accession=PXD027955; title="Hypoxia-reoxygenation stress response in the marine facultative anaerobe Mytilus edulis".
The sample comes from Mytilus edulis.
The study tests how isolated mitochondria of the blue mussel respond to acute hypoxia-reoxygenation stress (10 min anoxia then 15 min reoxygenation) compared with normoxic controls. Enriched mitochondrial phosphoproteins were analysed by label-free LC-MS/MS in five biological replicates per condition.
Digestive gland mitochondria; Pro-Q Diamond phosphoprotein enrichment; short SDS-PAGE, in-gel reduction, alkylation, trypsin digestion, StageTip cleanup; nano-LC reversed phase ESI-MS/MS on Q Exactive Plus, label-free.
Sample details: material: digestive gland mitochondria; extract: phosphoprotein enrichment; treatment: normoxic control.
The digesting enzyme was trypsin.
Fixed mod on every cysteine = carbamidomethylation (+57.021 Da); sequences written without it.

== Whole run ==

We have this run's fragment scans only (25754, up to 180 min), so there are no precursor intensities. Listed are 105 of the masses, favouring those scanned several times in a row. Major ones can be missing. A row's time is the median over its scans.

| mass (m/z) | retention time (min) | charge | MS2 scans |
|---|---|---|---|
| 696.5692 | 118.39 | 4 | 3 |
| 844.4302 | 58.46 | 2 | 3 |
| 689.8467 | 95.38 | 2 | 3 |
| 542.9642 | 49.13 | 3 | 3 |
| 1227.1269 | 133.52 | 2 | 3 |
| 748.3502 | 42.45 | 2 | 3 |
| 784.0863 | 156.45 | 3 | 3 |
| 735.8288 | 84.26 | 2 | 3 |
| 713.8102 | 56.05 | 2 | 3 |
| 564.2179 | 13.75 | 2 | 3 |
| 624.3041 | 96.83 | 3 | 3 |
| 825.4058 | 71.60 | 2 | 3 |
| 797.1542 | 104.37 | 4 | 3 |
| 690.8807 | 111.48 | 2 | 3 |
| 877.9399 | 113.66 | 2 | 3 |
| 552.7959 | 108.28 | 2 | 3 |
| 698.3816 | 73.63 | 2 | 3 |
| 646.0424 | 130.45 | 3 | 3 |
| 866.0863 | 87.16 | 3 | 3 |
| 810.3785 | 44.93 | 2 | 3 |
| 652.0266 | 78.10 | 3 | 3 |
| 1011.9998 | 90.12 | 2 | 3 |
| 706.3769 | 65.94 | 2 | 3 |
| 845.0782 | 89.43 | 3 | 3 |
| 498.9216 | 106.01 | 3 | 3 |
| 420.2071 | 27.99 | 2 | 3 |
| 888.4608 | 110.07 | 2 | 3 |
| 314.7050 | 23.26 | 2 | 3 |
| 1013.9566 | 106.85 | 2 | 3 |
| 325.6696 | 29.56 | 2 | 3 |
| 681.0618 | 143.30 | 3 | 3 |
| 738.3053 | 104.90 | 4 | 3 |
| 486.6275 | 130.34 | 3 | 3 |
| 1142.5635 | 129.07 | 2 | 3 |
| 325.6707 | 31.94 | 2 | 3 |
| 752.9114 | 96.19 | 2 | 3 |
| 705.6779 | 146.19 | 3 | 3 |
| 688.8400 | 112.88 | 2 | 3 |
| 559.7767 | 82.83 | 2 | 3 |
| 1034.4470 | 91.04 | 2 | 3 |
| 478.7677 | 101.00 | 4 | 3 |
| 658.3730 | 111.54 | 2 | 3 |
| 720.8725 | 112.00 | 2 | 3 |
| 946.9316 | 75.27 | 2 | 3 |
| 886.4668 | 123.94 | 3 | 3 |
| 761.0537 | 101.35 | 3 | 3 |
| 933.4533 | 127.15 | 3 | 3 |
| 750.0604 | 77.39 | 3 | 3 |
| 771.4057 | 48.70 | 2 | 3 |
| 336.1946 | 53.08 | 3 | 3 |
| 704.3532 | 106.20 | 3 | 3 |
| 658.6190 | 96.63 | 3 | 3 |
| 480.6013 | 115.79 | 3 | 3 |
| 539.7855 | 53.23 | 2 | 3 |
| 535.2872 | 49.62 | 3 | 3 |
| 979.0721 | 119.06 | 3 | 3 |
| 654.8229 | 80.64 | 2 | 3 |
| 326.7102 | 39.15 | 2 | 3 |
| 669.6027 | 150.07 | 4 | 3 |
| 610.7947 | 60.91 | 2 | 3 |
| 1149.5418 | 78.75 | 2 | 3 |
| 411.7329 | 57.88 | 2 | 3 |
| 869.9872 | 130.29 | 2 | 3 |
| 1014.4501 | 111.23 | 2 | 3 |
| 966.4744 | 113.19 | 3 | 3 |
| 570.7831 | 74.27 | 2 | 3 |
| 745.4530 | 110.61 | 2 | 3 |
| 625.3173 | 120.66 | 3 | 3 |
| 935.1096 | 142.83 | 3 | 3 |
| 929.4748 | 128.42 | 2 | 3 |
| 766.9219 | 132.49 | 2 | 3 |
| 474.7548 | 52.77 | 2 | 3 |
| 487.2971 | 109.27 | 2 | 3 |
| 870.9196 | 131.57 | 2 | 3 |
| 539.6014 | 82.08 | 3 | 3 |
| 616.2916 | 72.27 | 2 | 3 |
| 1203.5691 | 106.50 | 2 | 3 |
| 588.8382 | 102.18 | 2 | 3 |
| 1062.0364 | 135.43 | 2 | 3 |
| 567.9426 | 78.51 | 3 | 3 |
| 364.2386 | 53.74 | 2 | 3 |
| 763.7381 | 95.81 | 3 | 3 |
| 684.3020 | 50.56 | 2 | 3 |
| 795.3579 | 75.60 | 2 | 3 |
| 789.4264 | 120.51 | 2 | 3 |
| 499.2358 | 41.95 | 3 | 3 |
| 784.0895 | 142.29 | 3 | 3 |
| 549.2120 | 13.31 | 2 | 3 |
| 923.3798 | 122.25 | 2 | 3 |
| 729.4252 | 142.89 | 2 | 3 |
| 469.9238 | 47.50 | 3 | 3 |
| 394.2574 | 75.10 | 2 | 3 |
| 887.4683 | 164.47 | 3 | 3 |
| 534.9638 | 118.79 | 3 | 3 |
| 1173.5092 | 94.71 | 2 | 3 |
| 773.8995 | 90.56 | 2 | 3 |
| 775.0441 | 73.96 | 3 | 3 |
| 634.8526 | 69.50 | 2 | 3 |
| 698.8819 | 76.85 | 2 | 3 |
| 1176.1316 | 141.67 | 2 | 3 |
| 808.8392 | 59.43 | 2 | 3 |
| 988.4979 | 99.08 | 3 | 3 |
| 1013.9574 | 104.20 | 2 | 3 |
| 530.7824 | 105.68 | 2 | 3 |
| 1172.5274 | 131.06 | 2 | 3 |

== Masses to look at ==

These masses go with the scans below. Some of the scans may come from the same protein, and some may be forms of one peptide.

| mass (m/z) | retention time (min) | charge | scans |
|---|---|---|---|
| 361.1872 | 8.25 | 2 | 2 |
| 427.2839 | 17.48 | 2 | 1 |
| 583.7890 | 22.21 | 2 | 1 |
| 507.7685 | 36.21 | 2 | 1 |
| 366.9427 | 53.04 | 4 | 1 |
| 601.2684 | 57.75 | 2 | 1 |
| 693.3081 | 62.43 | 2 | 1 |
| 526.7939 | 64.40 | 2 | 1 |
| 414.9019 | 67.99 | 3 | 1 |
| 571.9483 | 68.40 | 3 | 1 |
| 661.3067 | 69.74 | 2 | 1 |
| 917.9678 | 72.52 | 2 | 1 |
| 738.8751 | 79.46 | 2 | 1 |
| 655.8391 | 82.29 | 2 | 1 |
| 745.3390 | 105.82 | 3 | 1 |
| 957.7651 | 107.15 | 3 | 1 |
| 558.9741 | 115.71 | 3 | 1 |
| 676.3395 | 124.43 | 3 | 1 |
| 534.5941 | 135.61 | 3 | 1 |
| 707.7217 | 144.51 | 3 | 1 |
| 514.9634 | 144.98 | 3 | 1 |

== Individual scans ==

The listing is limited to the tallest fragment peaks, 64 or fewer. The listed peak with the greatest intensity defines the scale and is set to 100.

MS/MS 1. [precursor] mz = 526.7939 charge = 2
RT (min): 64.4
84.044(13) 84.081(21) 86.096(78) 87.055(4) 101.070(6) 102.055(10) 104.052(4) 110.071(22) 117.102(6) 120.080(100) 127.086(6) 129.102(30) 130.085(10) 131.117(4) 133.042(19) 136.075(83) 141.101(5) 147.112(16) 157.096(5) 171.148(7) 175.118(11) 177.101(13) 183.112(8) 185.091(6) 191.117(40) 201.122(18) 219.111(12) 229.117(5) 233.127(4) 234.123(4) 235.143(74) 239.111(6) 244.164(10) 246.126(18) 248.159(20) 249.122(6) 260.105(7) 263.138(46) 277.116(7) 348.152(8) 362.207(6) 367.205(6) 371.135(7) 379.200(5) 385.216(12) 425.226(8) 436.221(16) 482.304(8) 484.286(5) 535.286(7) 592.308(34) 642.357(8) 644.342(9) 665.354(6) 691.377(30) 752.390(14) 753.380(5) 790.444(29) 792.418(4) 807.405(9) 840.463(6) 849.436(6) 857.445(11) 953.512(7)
What each peak is:
y1 +K 147.112
y2 +T 248.159
y3 +M 379.200
y4 +G 436.221
y5 +V 535.286
y6 +G 592.308
y7 +V 691.377
y8 +V 790.444
y9 +Y 953.512
b2 +VY 263.138
b3 +V 362.207
y1-H2O 129.102
y1-NH3 130.085
a2 235.143
imm K-NH3 84.081
imm M 104.052
imm Y 136.075
Best hit: VYVVGVGMTK
P(correct): 0.99
Source protein: Sterol carrier protein 2 (MEDL_47350, A0A8S3TTA5)

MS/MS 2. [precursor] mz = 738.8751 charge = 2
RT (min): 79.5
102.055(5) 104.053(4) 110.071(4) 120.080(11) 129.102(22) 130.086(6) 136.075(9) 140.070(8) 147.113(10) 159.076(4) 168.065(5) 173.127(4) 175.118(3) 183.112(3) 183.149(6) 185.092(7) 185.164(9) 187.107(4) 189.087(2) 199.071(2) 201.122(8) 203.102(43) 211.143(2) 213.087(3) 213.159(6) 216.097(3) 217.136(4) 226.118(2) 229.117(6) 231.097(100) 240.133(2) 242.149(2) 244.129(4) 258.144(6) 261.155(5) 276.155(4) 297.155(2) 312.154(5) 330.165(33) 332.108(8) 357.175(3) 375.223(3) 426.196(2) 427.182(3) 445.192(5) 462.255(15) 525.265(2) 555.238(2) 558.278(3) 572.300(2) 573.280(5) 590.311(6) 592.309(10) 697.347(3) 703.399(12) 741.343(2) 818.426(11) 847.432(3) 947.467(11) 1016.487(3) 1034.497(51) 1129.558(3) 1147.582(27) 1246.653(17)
What each peak is:
y1 +K 147.113
y2 +E 276.155
y3 +V 375.223
y4 +S 462.255
y5 +Q 590.311
y6 +L 703.399
y7 +D 818.426
y8 +E 947.467
y9 +S 1034.497
y10 +L 1147.582
y11 +V 1246.653
b2 +TE 231.097
b3 +V 330.165
y1-H2O 129.102
y1-NH3 130.086
y2-H2O 258.144
y5-H2O 572.300
y9-H2O 1016.487
b2-H2O 213.087
b3-H2O 312.154
a2 203.102
int(LS-CO) 173.127
int(LS-H2O) 183.112
int(VL-CO) 185.164
int(SV) 187.107
int(LS) 201.122
int(VL) 213.159
int(QS) 216.097
int(EV) 229.117
int(LQ) 242.149
int(SED) 332.108
int(DLQ) 357.175
int(LSED) 445.192
imm E 102.055
Best hit: TEVLSEDLQSVEK
P(correct): 0.99
Source protein: ARHGAP44 (MEDL_34621, A0A8S3SK59)

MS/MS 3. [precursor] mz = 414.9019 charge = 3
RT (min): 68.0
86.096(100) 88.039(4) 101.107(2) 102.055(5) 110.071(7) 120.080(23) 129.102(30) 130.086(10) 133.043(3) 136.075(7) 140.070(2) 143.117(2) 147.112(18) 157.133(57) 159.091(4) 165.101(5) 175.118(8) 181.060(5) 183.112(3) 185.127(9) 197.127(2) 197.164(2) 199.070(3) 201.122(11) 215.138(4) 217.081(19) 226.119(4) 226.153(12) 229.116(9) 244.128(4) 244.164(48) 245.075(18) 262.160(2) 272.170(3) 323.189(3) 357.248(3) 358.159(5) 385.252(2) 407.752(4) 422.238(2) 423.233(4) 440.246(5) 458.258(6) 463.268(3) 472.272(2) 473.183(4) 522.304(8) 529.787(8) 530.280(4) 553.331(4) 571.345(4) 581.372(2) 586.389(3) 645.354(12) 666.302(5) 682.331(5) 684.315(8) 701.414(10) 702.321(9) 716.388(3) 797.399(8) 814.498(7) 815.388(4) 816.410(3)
What each peak is:
y1 +K 147.112
y2 +P 244.164
y3 +I 357.248
y5 +KT 586.389
y6 +D 701.414
y7 +L 814.498
y7^2+ 407.752
y8^2+ +E 472.272
y9^2+ +D 529.787
b2 +AL 185.127
y1-H2O 129.102
y1-NH3 130.086
y2-H2O 226.153
y8-H2O^2+ 463.268
a2 157.133
int(TI-H2O) 197.127
int(LD-CO) 201.122
int(TI) 215.138
int(DE-CO) 217.081
int(LD) 229.116
int(DK) 244.128
int(DE) 245.075
int(LDE) 358.159
int(LDKT) 458.258
int(DELD) 473.183
imm L/I 86.096
imm D 88.039
imm K 101.107
imm E 102.055
Best hit: ALDELDKTIPK
P(correct): 0.99
Source protein: ARHGAP44 (MEDL_34621, A0A8S3SK59)

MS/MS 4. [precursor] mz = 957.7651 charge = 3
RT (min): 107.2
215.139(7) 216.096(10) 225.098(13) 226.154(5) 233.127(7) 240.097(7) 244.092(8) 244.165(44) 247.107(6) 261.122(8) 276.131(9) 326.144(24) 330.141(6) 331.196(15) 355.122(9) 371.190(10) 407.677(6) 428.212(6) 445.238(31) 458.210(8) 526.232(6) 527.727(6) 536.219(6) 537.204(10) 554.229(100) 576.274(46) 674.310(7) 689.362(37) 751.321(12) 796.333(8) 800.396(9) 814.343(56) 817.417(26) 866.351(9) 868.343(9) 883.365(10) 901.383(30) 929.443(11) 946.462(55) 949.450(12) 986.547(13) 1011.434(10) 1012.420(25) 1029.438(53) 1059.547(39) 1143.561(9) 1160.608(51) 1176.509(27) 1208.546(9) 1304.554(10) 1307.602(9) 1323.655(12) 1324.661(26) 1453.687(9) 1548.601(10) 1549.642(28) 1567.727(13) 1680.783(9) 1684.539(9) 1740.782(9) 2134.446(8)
What each peak is:
y2 +PK 244.165
y3 +S 331.196
y4 +N 445.238
y5 +M 576.274
y6 +I 689.362
y7 +Q 817.417
y8 +E 946.462
y9 +L 1059.547
y10 +T 1160.608
y11 +Y 1323.655
y13 +DE 1567.727
b2 +HS 225.098
b3 +T 326.144
b5 +NN 554.229
b7 +PY 814.343
b7^2+ 407.677
b8 +S 901.383
b9 +Q 1029.438
b10 +F 1176.509
b11 +Q 1304.554
y2-H2O 226.154
y4-NH3 428.212
y7-NH3 800.396
y8-NH3 929.443
y10-NH3 1143.561
b5-H2O 536.219
b5-NH3 537.204
b7-H2O 796.333
b8-H2O 883.365
b9-H2O 1011.434
b9-NH3 1012.420
a5 526.232
int(TL) 215.139
int(TN) 216.096
int(PY-CO) 233.127
int(QD) 244.092
int(PY) 261.122
int(QF) 276.131
int(TNN) 330.141
int(LEQ) 371.190
Best hit: HSTNNPYSQFQDEYTLEQIMNSPK
P(correct): 0.99
Source protein: Sterol carrier protein 2 (MEDL_47350, A0A8S3TTA5)

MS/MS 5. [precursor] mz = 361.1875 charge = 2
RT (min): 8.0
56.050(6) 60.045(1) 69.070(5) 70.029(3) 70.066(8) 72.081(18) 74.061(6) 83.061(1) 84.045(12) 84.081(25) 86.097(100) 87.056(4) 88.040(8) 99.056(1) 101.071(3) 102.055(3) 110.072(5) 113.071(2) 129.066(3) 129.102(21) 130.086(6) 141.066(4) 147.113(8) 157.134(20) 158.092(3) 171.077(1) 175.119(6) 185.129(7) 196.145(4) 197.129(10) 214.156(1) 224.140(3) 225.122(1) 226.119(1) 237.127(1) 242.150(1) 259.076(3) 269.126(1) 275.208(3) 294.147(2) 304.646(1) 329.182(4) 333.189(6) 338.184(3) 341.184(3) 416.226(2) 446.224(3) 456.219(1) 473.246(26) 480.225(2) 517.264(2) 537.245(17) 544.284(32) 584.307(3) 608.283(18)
What each peak is:
y1 +R 175.119
y3 +AS 333.189
y4 +M(+15.99) 480.225
y5 +G 537.245
y5^2+ 269.126
y6 +A 608.283
y6^2+ 304.646
b2 +IA 185.129
b3 +G 242.150
y1-NH3 158.092
y4-CH4SO 416.226
y5-CH4SO 473.246
y5-CH4SO^2+ 237.127
y6-CH4SO 544.284
b3-H2O 224.140
a2 157.134
a3 214.156
int(AG-CO) 101.071
int(AG) 129.066
imm S 60.045
imm L/I 86.097
Best hit: IAGM(+15.99)ASR
P(correct): 0.99
Source protein: ARHGAP44 (MEDL_34621, A0A8S3SK59)

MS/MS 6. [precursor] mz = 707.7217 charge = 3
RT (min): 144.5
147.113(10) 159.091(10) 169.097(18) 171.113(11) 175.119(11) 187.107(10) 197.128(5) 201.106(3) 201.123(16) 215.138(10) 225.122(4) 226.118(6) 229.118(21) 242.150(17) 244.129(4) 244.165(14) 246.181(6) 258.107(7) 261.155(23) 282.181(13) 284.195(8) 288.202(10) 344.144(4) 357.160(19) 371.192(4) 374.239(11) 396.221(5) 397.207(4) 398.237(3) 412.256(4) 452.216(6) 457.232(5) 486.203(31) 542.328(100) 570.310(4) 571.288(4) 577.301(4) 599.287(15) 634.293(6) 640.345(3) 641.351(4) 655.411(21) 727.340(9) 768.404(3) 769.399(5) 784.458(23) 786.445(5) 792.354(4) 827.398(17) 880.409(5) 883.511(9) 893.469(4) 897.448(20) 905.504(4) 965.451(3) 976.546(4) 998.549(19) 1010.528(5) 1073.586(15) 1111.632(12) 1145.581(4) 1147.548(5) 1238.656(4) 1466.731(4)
What each peak is:
y1 +K 147.113
y2 +N 261.155
y3 +I 374.239
y5 +PA 542.328
y6 +I 655.411
y7 +E 784.458
y9 +DV 998.549
y10 +L 1111.632
b2 +AV 171.113
b3 +L 284.195
b4 +Q 412.256
b6 +PM 640.345
b7 +Q 768.404
b8 +E 897.448
b9 +I 1010.528
y2-NH3 244.129
int(PA) 169.097
int(LD-CO) 201.123
int(QP) 226.118
int(LD) 229.118
int(LQ) 242.150
int(QE) 258.107
int(IPA) 282.181
int(DVE) 344.144
int(QPM) 357.160
int(QEI) 371.192
int(PAIN) 396.221
int(PMQE) 486.203
int(PMQEI) 599.287
Best hit: AVLQPMQEILDVEIPAINK
P(correct): 0.99
Source protein: ARHGAP44 (MEDL_34621, A0A8S3SK59)

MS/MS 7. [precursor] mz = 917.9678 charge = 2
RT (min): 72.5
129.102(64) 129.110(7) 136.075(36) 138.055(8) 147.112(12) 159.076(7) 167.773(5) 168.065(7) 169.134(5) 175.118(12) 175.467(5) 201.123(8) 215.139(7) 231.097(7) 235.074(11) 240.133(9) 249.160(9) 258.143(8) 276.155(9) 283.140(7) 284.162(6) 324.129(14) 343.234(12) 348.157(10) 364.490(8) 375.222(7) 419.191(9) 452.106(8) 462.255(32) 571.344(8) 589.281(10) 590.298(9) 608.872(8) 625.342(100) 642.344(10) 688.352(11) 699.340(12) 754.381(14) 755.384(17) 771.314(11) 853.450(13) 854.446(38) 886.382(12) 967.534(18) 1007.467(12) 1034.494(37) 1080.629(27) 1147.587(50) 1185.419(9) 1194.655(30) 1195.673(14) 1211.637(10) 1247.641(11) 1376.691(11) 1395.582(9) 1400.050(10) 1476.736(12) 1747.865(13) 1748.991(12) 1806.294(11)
Against scan 2, the neutral mass is about 358.19 Da heavier. The peaks in common include scan 2's b2, y1, y2, y3, y4, y9 and y10. Shifted by that mass: scan 2's b3 to 688.352 (b6 here).
What each peak is:
y1 +K 147.112
y2 +E 276.155
y3 +V 375.222
y4 +S 462.255
y9 1034.494
y10 +L 1147.587
y13 +TEV 1476.736
b2 +TE 231.097
b5 +KTE 589.281
b6 +V 688.352
y1-H2O 129.102
y2-H2O 258.143
Best hit: TEKTEVLSEDLQSVEK
P(correct): 0.99
Source protein: ARHGAP44 (MEDL_34621, A0A8S3SK59)

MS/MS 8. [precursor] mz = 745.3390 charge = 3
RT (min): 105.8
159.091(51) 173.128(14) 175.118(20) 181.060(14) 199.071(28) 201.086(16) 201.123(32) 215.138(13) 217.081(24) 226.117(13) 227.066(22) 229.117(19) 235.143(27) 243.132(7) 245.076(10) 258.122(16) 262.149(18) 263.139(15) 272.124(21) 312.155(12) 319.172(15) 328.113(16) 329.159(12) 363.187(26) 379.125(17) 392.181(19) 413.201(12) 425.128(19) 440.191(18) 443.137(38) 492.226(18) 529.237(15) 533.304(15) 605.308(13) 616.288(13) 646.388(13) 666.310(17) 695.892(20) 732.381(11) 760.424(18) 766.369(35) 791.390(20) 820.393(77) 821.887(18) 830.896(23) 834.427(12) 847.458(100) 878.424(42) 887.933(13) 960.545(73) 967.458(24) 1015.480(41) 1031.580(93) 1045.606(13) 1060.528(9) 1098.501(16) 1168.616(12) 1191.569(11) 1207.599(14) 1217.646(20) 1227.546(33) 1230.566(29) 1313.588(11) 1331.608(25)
What each peak is:
y3 +SEK 363.187
y4 +E 492.226
y5 +L 605.308
y6 +W 791.390
y7 +S 878.424
y8 +H 1015.480
y10 +SQ 1230.566
y11 +T 1331.608
y11^2+ 666.310
y13^2+ +SL 766.369
y14^2+ +E 830.896
b2 +ED 245.076
y11-H2O 1313.588
y14-H2O^2+ 821.887
b2-H2O 227.066
b3-H2O 328.113
b4-H2O 443.137
a2 217.081
imm W 159.091
Best hit: EDTDLESLTSQHSWLESEK
P(correct): 0.99
Source protein: ACLY (MEDL_58191, A0A8S3UVI8)

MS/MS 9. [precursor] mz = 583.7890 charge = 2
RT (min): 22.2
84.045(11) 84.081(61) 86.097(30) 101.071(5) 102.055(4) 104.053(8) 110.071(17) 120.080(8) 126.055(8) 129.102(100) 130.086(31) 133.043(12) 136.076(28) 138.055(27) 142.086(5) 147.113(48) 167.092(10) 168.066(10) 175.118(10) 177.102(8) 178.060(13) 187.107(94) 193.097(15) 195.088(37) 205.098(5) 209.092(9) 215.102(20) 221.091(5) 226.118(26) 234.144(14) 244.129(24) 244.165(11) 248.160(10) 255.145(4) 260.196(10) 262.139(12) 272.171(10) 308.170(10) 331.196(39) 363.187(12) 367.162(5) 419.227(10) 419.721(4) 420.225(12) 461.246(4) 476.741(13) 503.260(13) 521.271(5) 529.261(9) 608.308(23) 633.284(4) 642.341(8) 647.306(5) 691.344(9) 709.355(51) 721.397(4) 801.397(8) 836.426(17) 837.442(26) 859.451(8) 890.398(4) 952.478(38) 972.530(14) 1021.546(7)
What each peak is:
y1 +K 147.113
y2 +L 260.196
y3 +C 420.225
y4 +T 521.271
y5 +S 608.308
y6 +T 709.355
y7 +K 837.442
y7^2+ 419.227
y8 +D 952.478
y8^2+ 476.741
b2 +DV 215.102
y1-H2O 129.102
y1-NH3 130.086
y4-H2O 503.260
y6-H2O 691.344
a2 187.107
imm K-NH3 84.081
imm L/I 86.097
imm C(cam) 133.043
Best hit: DVDKTSTCLK
P(correct): 0.99
Source protein: Small ribosomal subunit protein mS39 (MEDL_55204, A0A8S3UPG8)

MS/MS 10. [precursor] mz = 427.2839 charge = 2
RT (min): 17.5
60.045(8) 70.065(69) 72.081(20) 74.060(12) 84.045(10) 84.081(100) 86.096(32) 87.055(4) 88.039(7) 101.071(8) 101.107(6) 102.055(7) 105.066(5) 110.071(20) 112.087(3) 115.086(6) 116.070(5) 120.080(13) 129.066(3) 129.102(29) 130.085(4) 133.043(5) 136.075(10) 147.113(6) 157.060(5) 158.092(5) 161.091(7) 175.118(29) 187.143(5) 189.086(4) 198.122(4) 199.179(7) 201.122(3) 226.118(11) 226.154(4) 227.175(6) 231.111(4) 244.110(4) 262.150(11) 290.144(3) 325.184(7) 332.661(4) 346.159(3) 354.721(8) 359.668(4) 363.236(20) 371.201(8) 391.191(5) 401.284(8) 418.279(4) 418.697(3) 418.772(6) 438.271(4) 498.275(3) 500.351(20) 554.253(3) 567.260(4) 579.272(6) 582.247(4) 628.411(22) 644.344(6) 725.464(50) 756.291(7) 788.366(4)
What each peak is:
y1 +R 175.118
y3 +IL 401.284
y4 +V 500.351
y5 +Q 628.411
y6 +P 725.464
y6^2+ 363.236
b2 +KP 226.154
y1-NH3 158.092
y6-NH3^2+ 354.721
a1 101.107
precursor-H2O^2+ 418.279
precursor-NH3^2+ 418.772
int(PQ-CO) 198.122
int(IL-CO) 199.179
int(PQ) 226.118
int(IL) 227.175
int(PQV) 325.184
int(PQVI) 438.271
imm P 70.065
imm V 72.081
imm Q-NH3 84.045
imm K-NH3 84.081
imm L/I 86.096
imm Q 101.071
imm R-NH3 112.087
Best hit: KPQVILR
P(correct): 0.99
Source protein: Synaptogyrin-3 (MEDL_41272, A0A8S3T3X9)

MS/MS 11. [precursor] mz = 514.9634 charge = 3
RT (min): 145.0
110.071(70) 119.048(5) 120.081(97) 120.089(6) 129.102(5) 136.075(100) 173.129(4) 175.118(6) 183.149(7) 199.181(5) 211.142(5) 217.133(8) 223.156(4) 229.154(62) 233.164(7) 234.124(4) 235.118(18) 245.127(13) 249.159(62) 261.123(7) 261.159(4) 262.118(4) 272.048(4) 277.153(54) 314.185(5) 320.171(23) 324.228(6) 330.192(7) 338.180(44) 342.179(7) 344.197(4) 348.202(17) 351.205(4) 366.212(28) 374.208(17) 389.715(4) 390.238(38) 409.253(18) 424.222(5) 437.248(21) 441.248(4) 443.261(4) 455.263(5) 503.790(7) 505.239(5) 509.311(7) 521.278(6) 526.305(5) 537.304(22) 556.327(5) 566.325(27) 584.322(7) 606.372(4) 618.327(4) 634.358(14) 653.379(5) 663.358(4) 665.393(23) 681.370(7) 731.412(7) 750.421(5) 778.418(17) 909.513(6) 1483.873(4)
What each peak is:
y2 +PL 229.154
y3 +H 366.212
y5 +SI 566.325
y6 +V 665.393
y8 +PF 909.513
y8^2+ 455.263
y9^2+ +P 503.790
b2 +YI 277.153
b3 +I 390.238
b4 +F 537.304
b5 +P 634.358
b6 +P 731.412
y2-H2O 211.142
y3-H2O 348.202
a2 249.159
a4 509.311
int(FP-CO) 217.133
int(IF-CO) 233.164
int(HP) 235.118
int(FP) 245.127
int(IF) 261.159
int(SIH-H2O) 320.171
int(SIH) 338.180
int(FPP) 342.179
int(PFV) 344.197
int(VSIH) 437.248
int(PPFV) 441.248
int(PFVSIH) 681.370
imm H 110.071
imm F 120.081
imm Y 136.075
Best hit: YIIFPPFVSIHPL
P(correct): 0.99
Source protein: Galectin (MEDL_20561, A0A8S3RA59)

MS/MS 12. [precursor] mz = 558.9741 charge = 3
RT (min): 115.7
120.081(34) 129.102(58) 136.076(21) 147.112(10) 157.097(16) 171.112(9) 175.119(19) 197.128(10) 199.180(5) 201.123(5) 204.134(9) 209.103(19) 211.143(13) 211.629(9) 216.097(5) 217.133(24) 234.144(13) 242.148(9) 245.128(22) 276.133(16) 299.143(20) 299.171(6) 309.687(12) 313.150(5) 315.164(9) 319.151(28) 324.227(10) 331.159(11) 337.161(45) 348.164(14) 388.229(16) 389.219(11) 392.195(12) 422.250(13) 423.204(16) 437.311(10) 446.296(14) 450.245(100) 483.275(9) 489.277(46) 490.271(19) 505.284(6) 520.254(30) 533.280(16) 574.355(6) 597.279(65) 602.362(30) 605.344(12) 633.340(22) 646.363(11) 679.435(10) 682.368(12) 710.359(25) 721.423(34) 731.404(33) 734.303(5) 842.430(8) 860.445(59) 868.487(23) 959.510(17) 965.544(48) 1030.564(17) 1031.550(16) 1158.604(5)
What each peak is:
y1 +K 147.112
y2 +S 234.144
y4 +LV 446.296
y5 +Q 574.355
y6 +F 721.423
y7 +F 868.487
y8 +P 965.544
y8^2+ 483.275
b2 +HA 209.103
b3 +Q 337.161
b4 +L 450.245
b5 +M(+15.99) 597.279
b5^2+ 299.143
b6 +I 710.359
y1-H2O 129.102
b3-H2O 319.151
b5-CH4SO 533.280
b6-CH4SO 646.363
a4 422.250
a6 682.368
int(FQL) 389.219
int(PFF) 392.195
int(FFQ) 423.204
int(PFFQ) 520.254
int(PFFQL) 633.340
imm F 120.081
Best hit: HAQLM(+15.99)IPFFQLVSK
P(correct): 0.99
Source protein: Small ribosomal subunit protein mS39 (MEDL_55204, A0A8S3UPG8)

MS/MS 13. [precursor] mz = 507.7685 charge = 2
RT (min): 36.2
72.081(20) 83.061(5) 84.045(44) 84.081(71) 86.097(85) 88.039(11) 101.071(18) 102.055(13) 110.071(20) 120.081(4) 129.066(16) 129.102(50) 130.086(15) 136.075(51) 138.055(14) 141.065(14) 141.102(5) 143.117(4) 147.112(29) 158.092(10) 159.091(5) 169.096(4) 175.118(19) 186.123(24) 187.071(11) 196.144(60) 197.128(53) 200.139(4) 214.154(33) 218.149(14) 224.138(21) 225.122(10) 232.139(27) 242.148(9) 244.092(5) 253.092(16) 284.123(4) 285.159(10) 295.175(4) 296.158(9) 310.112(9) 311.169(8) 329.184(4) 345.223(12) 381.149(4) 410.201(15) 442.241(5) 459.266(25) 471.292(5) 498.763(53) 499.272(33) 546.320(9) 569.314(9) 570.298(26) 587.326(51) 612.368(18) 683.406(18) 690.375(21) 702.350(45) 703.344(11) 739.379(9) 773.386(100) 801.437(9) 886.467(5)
What each peak is:
y1 +R 175.118
y2 +G 232.139
y3 +L 345.223
y4 +N 459.266
y5 +Q 587.326
y6 +D 702.350
y7 +A 773.386
y8 +L 886.467
b2 +QL 242.148
y1-NH3 158.092
y4-NH3 442.241
y5-NH3 570.298
b2-H2O 224.138
b2-NH3 225.122
b3-H2O 295.175
b3-NH3 296.158
b4-H2O 410.201
a1 101.071
a2 214.154
precursor-H2O^2+ 498.763
int(AD) 187.071
int(DQ) 244.092
imm Q-NH3 84.045
imm L/I 86.097
imm D 88.039
Best hit: QLADQNLGR
P(correct): 0.99
Source protein: ARHGAP44 (MEDL_34621, A0A8S3SK59)

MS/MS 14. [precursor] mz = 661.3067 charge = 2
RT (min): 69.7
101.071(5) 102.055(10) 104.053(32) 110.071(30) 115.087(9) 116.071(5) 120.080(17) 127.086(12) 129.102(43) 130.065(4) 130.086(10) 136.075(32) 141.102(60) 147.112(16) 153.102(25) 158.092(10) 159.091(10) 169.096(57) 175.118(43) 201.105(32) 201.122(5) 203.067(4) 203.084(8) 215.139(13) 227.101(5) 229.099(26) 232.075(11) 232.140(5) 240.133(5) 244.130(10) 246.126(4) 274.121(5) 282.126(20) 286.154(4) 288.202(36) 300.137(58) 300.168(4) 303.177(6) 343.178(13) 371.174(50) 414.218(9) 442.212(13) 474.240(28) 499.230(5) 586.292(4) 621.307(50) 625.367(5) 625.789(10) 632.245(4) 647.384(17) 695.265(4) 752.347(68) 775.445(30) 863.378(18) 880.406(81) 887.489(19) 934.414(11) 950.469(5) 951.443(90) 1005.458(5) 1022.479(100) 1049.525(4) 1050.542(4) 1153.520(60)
What each peak is:
y1 +R 175.118
y2 +G 232.140
y3 +A 303.177
y5 +GN 474.240
y6 +F 621.307
y7 +M 752.347
y8 +Q 880.406
y9 +A 951.443
y10 +A 1022.479
y11 +M 1153.520
y12^2+ +P 625.789
b2 +AP 169.096
b3 +M 300.137
b4 +A 371.174
b5 +A 442.212
y1-NH3 158.092
y8-NH3 863.378
y9-NH3 934.414
y10-NH3 1005.458
b3-H2O 282.126
a2 141.102
a4 343.178
a5 414.218
int(PM-CO) 201.105
int(MA) 203.084
int(PM) 229.099
int(MAA) 274.121
int(PMAAQ) 499.230
imm Q 101.071
imm M 104.053
imm F 120.080
Best hit: APMAAQMFGNAGR
P(correct): 0.99
Source protein: Sterol carrier protein 2 (MEDL_47350, A0A8S3TTA5)

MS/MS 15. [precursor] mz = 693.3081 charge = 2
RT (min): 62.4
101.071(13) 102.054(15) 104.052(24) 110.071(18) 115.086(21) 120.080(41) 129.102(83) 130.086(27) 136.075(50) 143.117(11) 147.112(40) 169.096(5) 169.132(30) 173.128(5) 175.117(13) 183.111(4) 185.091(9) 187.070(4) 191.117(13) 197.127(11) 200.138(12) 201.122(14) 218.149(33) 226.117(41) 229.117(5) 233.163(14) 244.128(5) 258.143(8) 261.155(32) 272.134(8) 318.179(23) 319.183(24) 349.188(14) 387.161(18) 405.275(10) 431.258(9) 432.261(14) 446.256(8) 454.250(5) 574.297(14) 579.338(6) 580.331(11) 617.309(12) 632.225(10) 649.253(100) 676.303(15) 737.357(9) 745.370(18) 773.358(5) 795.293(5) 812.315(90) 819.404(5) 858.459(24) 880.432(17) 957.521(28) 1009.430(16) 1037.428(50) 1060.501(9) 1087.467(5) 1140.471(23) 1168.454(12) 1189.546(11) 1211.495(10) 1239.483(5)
What each peak is:
y1 +K 147.112
y2 +A 218.149
y3 +M 349.188
y5 +PQ 574.297
y6 +Y 737.357
b2 +RD 272.134
b3 +D 387.161
b5 +FD 649.253
b6 +Y 812.315
b8 +PQ 1037.428
b9 +M 1168.454
y1-H2O 129.102
y1-NH3 130.086
y2-H2O 200.138
y2-NH3 201.122
y10-H2O 1211.495
b5-NH3 632.225
b6-NH3 795.293
a8 1009.430
a9 1140.471
int(PQ) 226.117
imm Q 101.071
imm M 104.052
imm F 120.080
imm Y 136.075
Best hit: RDDFDYPQMAK
P(correct): 0.99
Source protein: Sterol carrier protein 2 (MEDL_47350, A0A8S3TTA5)

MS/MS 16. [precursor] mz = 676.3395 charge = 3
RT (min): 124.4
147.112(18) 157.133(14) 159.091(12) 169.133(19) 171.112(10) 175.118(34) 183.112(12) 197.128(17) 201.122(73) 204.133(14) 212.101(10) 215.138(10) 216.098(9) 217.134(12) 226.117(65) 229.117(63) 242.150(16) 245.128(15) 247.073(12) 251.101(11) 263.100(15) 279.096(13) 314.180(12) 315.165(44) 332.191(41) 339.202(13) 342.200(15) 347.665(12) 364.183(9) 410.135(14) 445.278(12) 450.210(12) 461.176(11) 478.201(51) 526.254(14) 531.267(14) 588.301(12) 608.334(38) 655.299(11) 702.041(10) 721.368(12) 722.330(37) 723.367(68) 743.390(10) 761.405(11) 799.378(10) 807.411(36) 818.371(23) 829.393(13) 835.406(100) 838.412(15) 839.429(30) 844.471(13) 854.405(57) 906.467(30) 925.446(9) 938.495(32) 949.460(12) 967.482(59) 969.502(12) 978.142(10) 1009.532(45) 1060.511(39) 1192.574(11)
What each peak is:
y1 +K 147.112
y2 +G 204.133
y3 +Q 332.191
y4 +I 445.278
y5 +Y 608.334
y6 +D 723.367
y7 +M 854.405
y8 +L 967.482
b2 +NP 212.101
b4 +EH 478.201
b6 +PF 722.330
b7 +L 835.406
b9 +PQ 1060.511
y3-H2O 314.180
y3-NH3 315.165
y10-NH3^2+ 588.301
b4-NH3 461.176
b7-NH3 818.371
a4 450.210
a7 807.411
int(PF-CO) 217.134
int(PQ) 226.117
int(QL) 242.150
int(PF) 245.128
int(MD) 247.073
int(DY-CO) 251.101
int(DY) 279.096
int(LPQ) 339.202
int(MDY) 410.135
int(PEHPFL) 721.368
Best hit: NPEHPFLPQLMDYIQGK
P(correct): 0.99
Source protein: Small ribosomal subunit protein mS39 (MEDL_55204, A0A8S3UPG8)

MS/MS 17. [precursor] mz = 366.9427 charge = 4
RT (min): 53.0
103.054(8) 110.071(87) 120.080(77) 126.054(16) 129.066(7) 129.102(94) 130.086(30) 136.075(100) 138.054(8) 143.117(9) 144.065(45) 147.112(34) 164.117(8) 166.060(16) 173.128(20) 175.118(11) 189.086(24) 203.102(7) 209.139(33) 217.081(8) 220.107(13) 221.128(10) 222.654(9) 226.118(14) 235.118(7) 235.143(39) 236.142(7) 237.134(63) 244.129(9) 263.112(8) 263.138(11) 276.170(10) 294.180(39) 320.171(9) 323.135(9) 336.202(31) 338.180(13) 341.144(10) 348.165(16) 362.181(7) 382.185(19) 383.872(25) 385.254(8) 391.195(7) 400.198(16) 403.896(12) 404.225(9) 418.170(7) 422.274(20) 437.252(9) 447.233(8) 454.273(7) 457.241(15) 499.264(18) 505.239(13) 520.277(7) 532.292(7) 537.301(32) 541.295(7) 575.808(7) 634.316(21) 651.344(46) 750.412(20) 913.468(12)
What each peak is:
y1 +K 147.112
y2 +F 294.180
y3 +K 422.274
y4 +D 537.301
y5 +N 651.344
y6 +V 750.412
y7 +Y 913.468
y7^2+ 457.241
y9^3+ +HV 383.872
b2 +DT 217.081
b10^3+ 391.195
y1-H2O 129.102
y1-NH3 130.086
y2-H2O 276.170
y4-NH3 520.277
y5-NH3 634.316
a2 189.086
int(VH-CO) 209.139
int(VY-CO) 235.143
int(VH) 237.134
int(DK) 244.129
int(VY) 263.138
int(TVH-H2O) 320.171
int(VHV) 336.202
int(TVH) 338.180
int(HVY) 400.198
int(TVHV) 437.252
int(VHVY) 499.264
int(NDKF) 505.239
imm H 110.071
imm F 120.080
imm Y 136.075
Best hit: DTVHVYVNDKFK
P(correct): 0.99
Source protein: Galectin (MEDL_20561, A0A8S3RA59)

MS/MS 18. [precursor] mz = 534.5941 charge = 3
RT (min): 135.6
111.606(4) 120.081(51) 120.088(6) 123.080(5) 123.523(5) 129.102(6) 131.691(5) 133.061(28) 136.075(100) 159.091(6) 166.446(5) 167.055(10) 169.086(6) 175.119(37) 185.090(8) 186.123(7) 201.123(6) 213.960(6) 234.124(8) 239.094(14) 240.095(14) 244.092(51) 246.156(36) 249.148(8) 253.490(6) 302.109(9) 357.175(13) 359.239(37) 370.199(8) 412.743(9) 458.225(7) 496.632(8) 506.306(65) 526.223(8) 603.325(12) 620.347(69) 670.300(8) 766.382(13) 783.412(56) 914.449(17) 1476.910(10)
What each peak is:
y1 +R 175.119
y2 +A 246.156
y3 +I 359.239
y4 +F 506.306
y5 +N 620.347
y6 +Y 783.412
y7 +M 914.449
b2 +DQ 244.092
b3 +L 357.175
b4 +T 458.225
y5-NH3 603.325
y6-NH3 766.382
b6-H2O 670.300
imm F 120.081
imm Y 136.075
Best hit: DQLTTEMYNFIAR
P(correct): 0.99
Source protein: ARHGAP44 (MEDL_34621, A0A8S3SK59)

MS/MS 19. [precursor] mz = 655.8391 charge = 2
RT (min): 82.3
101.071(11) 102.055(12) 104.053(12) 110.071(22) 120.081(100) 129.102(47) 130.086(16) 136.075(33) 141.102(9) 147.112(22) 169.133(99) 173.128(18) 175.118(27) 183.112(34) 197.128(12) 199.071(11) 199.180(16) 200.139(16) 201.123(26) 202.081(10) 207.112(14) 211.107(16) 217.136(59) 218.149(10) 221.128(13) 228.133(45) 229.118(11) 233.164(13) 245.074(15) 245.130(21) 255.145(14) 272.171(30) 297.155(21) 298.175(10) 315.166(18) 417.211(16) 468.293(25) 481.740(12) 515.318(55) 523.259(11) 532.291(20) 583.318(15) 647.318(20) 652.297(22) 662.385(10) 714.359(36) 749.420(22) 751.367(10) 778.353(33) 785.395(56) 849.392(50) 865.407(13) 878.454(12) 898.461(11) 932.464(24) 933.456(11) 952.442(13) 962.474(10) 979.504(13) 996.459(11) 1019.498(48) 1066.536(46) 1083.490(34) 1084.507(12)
What each peak is:
y1 +K 147.112
y2 +A 218.149
y5 +PSL 515.318
y6 +F 662.385
y7 +S 749.420
y8 +E 878.454
y9 +T 979.504
y10 +S 1066.536
b2 +LM 245.130
y1-H2O 129.102
y1-NH3 130.086
y2-H2O 200.139
y2-NH3 201.123
y9-NH3 962.474
y9-NH3^2+ 481.740
a2 217.136
precursor-NH3^2+ 647.318
int(PSL) 298.175
imm E 102.055
imm M 104.053
imm F 120.081
Best hit: LMSTESFPSLAK
P(correct): 0.99
Source protein: Small ribosomal subunit protein mS39 (MEDL_55204, A0A8S3UPG8)
Likely also present: LNSFAMDM(+15.99)IPR [z=2] - y1 175.118, b2 228.133, y2 272.171, b3 315.166, y4 532.291, y6 778.353, y7 849.392, y8 996.459, y9 1083.490

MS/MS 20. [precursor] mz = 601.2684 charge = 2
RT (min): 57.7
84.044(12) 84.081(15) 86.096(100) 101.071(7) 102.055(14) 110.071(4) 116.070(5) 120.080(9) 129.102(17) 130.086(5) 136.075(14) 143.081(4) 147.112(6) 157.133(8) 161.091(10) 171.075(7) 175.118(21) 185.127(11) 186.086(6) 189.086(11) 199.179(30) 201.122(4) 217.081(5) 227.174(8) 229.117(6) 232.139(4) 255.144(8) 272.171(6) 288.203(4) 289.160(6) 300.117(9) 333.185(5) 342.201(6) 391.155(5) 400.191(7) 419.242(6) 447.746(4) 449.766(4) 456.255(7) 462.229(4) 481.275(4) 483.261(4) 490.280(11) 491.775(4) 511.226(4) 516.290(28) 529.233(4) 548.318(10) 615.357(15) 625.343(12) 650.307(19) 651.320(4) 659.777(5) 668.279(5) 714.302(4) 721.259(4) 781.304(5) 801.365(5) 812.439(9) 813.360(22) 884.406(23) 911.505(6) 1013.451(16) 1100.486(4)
What each peak is:
y1 +R 175.118
y2 +I 288.203
y3 +M 419.242
y4 +A 490.280
y5 +C 650.307
y6 +Y 813.360
y7 +A 884.406
y8 +E 1013.451
y9 +S 1100.486
b2 +TS 189.086
b2-H2O 171.075
b3-H2O 300.117
a2 161.091
int(SE) 217.081
imm E-H2O 84.044
imm L/I 86.096
imm E 102.055
imm Y 136.075
Best hit: TSEAYCAMIR
P(correct): 0.99
Source protein: Small ribosomal subunit protein mS39 (MEDL_55204, A0A8S3UPG8)

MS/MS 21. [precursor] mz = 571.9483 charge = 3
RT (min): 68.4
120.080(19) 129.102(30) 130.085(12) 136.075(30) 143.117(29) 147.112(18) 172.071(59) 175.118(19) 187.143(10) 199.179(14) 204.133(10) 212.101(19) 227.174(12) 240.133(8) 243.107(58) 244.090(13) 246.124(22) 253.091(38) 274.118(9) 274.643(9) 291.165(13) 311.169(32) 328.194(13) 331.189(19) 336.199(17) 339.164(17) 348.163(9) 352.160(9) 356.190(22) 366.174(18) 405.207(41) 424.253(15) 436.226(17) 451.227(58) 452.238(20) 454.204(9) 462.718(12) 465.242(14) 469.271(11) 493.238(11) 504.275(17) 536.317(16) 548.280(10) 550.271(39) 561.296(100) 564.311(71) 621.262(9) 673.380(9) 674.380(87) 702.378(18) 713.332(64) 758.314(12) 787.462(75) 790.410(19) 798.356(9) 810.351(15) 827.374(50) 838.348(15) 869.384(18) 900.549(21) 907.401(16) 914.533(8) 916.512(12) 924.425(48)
What each peak is:
y1 +R 175.118
y3 +NF 436.226
y4 +N 550.271
y5 +Y 713.332
y6 +N 827.374
y7 +P 924.425
y7^2+ 462.718
b3 +VVH 336.199
b4 +D 451.227
b5 +L 564.311
b6^2+ +P 331.189
b7 +E 790.410
y6-NH3 810.351
y7-NH3 907.401
y7-NH3^2+ 454.204
a5 536.317
int(VHD) 352.160
int(HDL) 366.174
int(VHDL) 465.242
imm F 120.080
imm Y 136.075
Best hit: VVHDLPEPNYNNFR
P(correct): 0.99
Source protein: ARHGAP44 (MEDL_34621, A0A8S3SK59)

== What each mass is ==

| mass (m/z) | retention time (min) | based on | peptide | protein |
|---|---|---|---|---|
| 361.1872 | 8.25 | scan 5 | IAGM(+15.99)ASR | ARHGAP44 (A0A8S3SK59) |
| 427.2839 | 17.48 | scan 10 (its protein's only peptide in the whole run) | KPQVILR | Synaptogyrin-3 (A0A8S3T3X9) (rests on one peptide) |
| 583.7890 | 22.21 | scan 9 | DVDKTSTCLK | Small ribosomal subunit protein mS39 (A0A8S3UPG8) |
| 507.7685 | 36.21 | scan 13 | QLADQNLGR | ARHGAP44 (A0A8S3SK59) |
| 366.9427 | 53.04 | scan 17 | DTVHVYVNDKFK | Galectin (A0A8S3RA59) |
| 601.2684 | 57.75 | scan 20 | TSEAYCAMIR | Small ribosomal subunit protein mS39 (A0A8S3UPG8) |
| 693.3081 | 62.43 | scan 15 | RDDFDYPQMAK | Sterol carrier protein 2 (A0A8S3TTA5) |
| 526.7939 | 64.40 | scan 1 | VYVVGVGMTK | Sterol carrier protein 2 (A0A8S3TTA5) |
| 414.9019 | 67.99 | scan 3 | ALDELDKTIPK | ARHGAP44 (A0A8S3SK59) |
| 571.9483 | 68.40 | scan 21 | VVHDLPEPNYNNFR | ARHGAP44 (A0A8S3SK59) |
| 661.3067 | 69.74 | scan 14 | APMAAQMFGNAGR | Sterol carrier protein 2 (A0A8S3TTA5) |
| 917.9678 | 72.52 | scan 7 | TEKTEVLSEDLQSVEK | ARHGAP44 (A0A8S3SK59) |
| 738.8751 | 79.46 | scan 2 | TEVLSEDLQSVEK | ARHGAP44 (A0A8S3SK59) |
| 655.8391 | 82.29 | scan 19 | LMSTESFPSLAK | Small ribosomal subunit protein mS39 (A0A8S3UPG8) |
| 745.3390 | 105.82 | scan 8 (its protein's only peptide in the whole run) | EDTDLESLTSQHSWLESEK | ACLY (A0A8S3UVI8) (rests on one peptide) |
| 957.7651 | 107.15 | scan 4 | HSTNNPYSQFQDEYTLEQIMNSPK | Sterol carrier protein 2 (A0A8S3TTA5) |
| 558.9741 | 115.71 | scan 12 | HAQLM(+15.99)IPFFQLVSK | Small ribosomal subunit protein mS39 (A0A8S3UPG8) |
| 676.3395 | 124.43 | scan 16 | NPEHPFLPQLMDYIQGK | Small ribosomal subunit protein mS39 (A0A8S3UPG8) |
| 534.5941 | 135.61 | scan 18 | DQLTTEMYNFIAR | ARHGAP44 (A0A8S3SK59) |
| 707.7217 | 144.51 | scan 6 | AVLQPMQEILDVEIPAINK | ARHGAP44 (A0A8S3SK59) |
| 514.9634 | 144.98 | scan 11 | YIIFPPFVSIHPL | Galectin (A0A8S3RA59) |

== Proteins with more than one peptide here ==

- Scans 1, 4, 14 and 15: 4 peptides of Sterol carrier protein 2 (MEDL_47350, A0A8S3TTA5). These scans cover residues 14-23, 30-40, 155-167 and 190-213 of its 540 residues.
- Scans 2, 3, 5, 6, 7, 13, 18 and 21: 8 peptides of ARHGAP44 (MEDL_34621, A0A8S3SK59). These scans cover residues 16-40, 124-142, 201-213, 235-245, 299-305 and 372-385 of its 881 residues.
- Scans 9, 12, 16, 19 and 20: 5 peptides of Small ribosomal subunit protein mS39 (MEDL_55204, A0A8S3UPG8). These scans cover residues 201-210, 334-350, 475-488 and 579-600 of its 619 residues.
- Scans 11 and 17: 2 peptides of Galectin (MEDL_20561, A0A8S3RA59). These scans cover residues 134-145 and 160-172 of its 172 residues.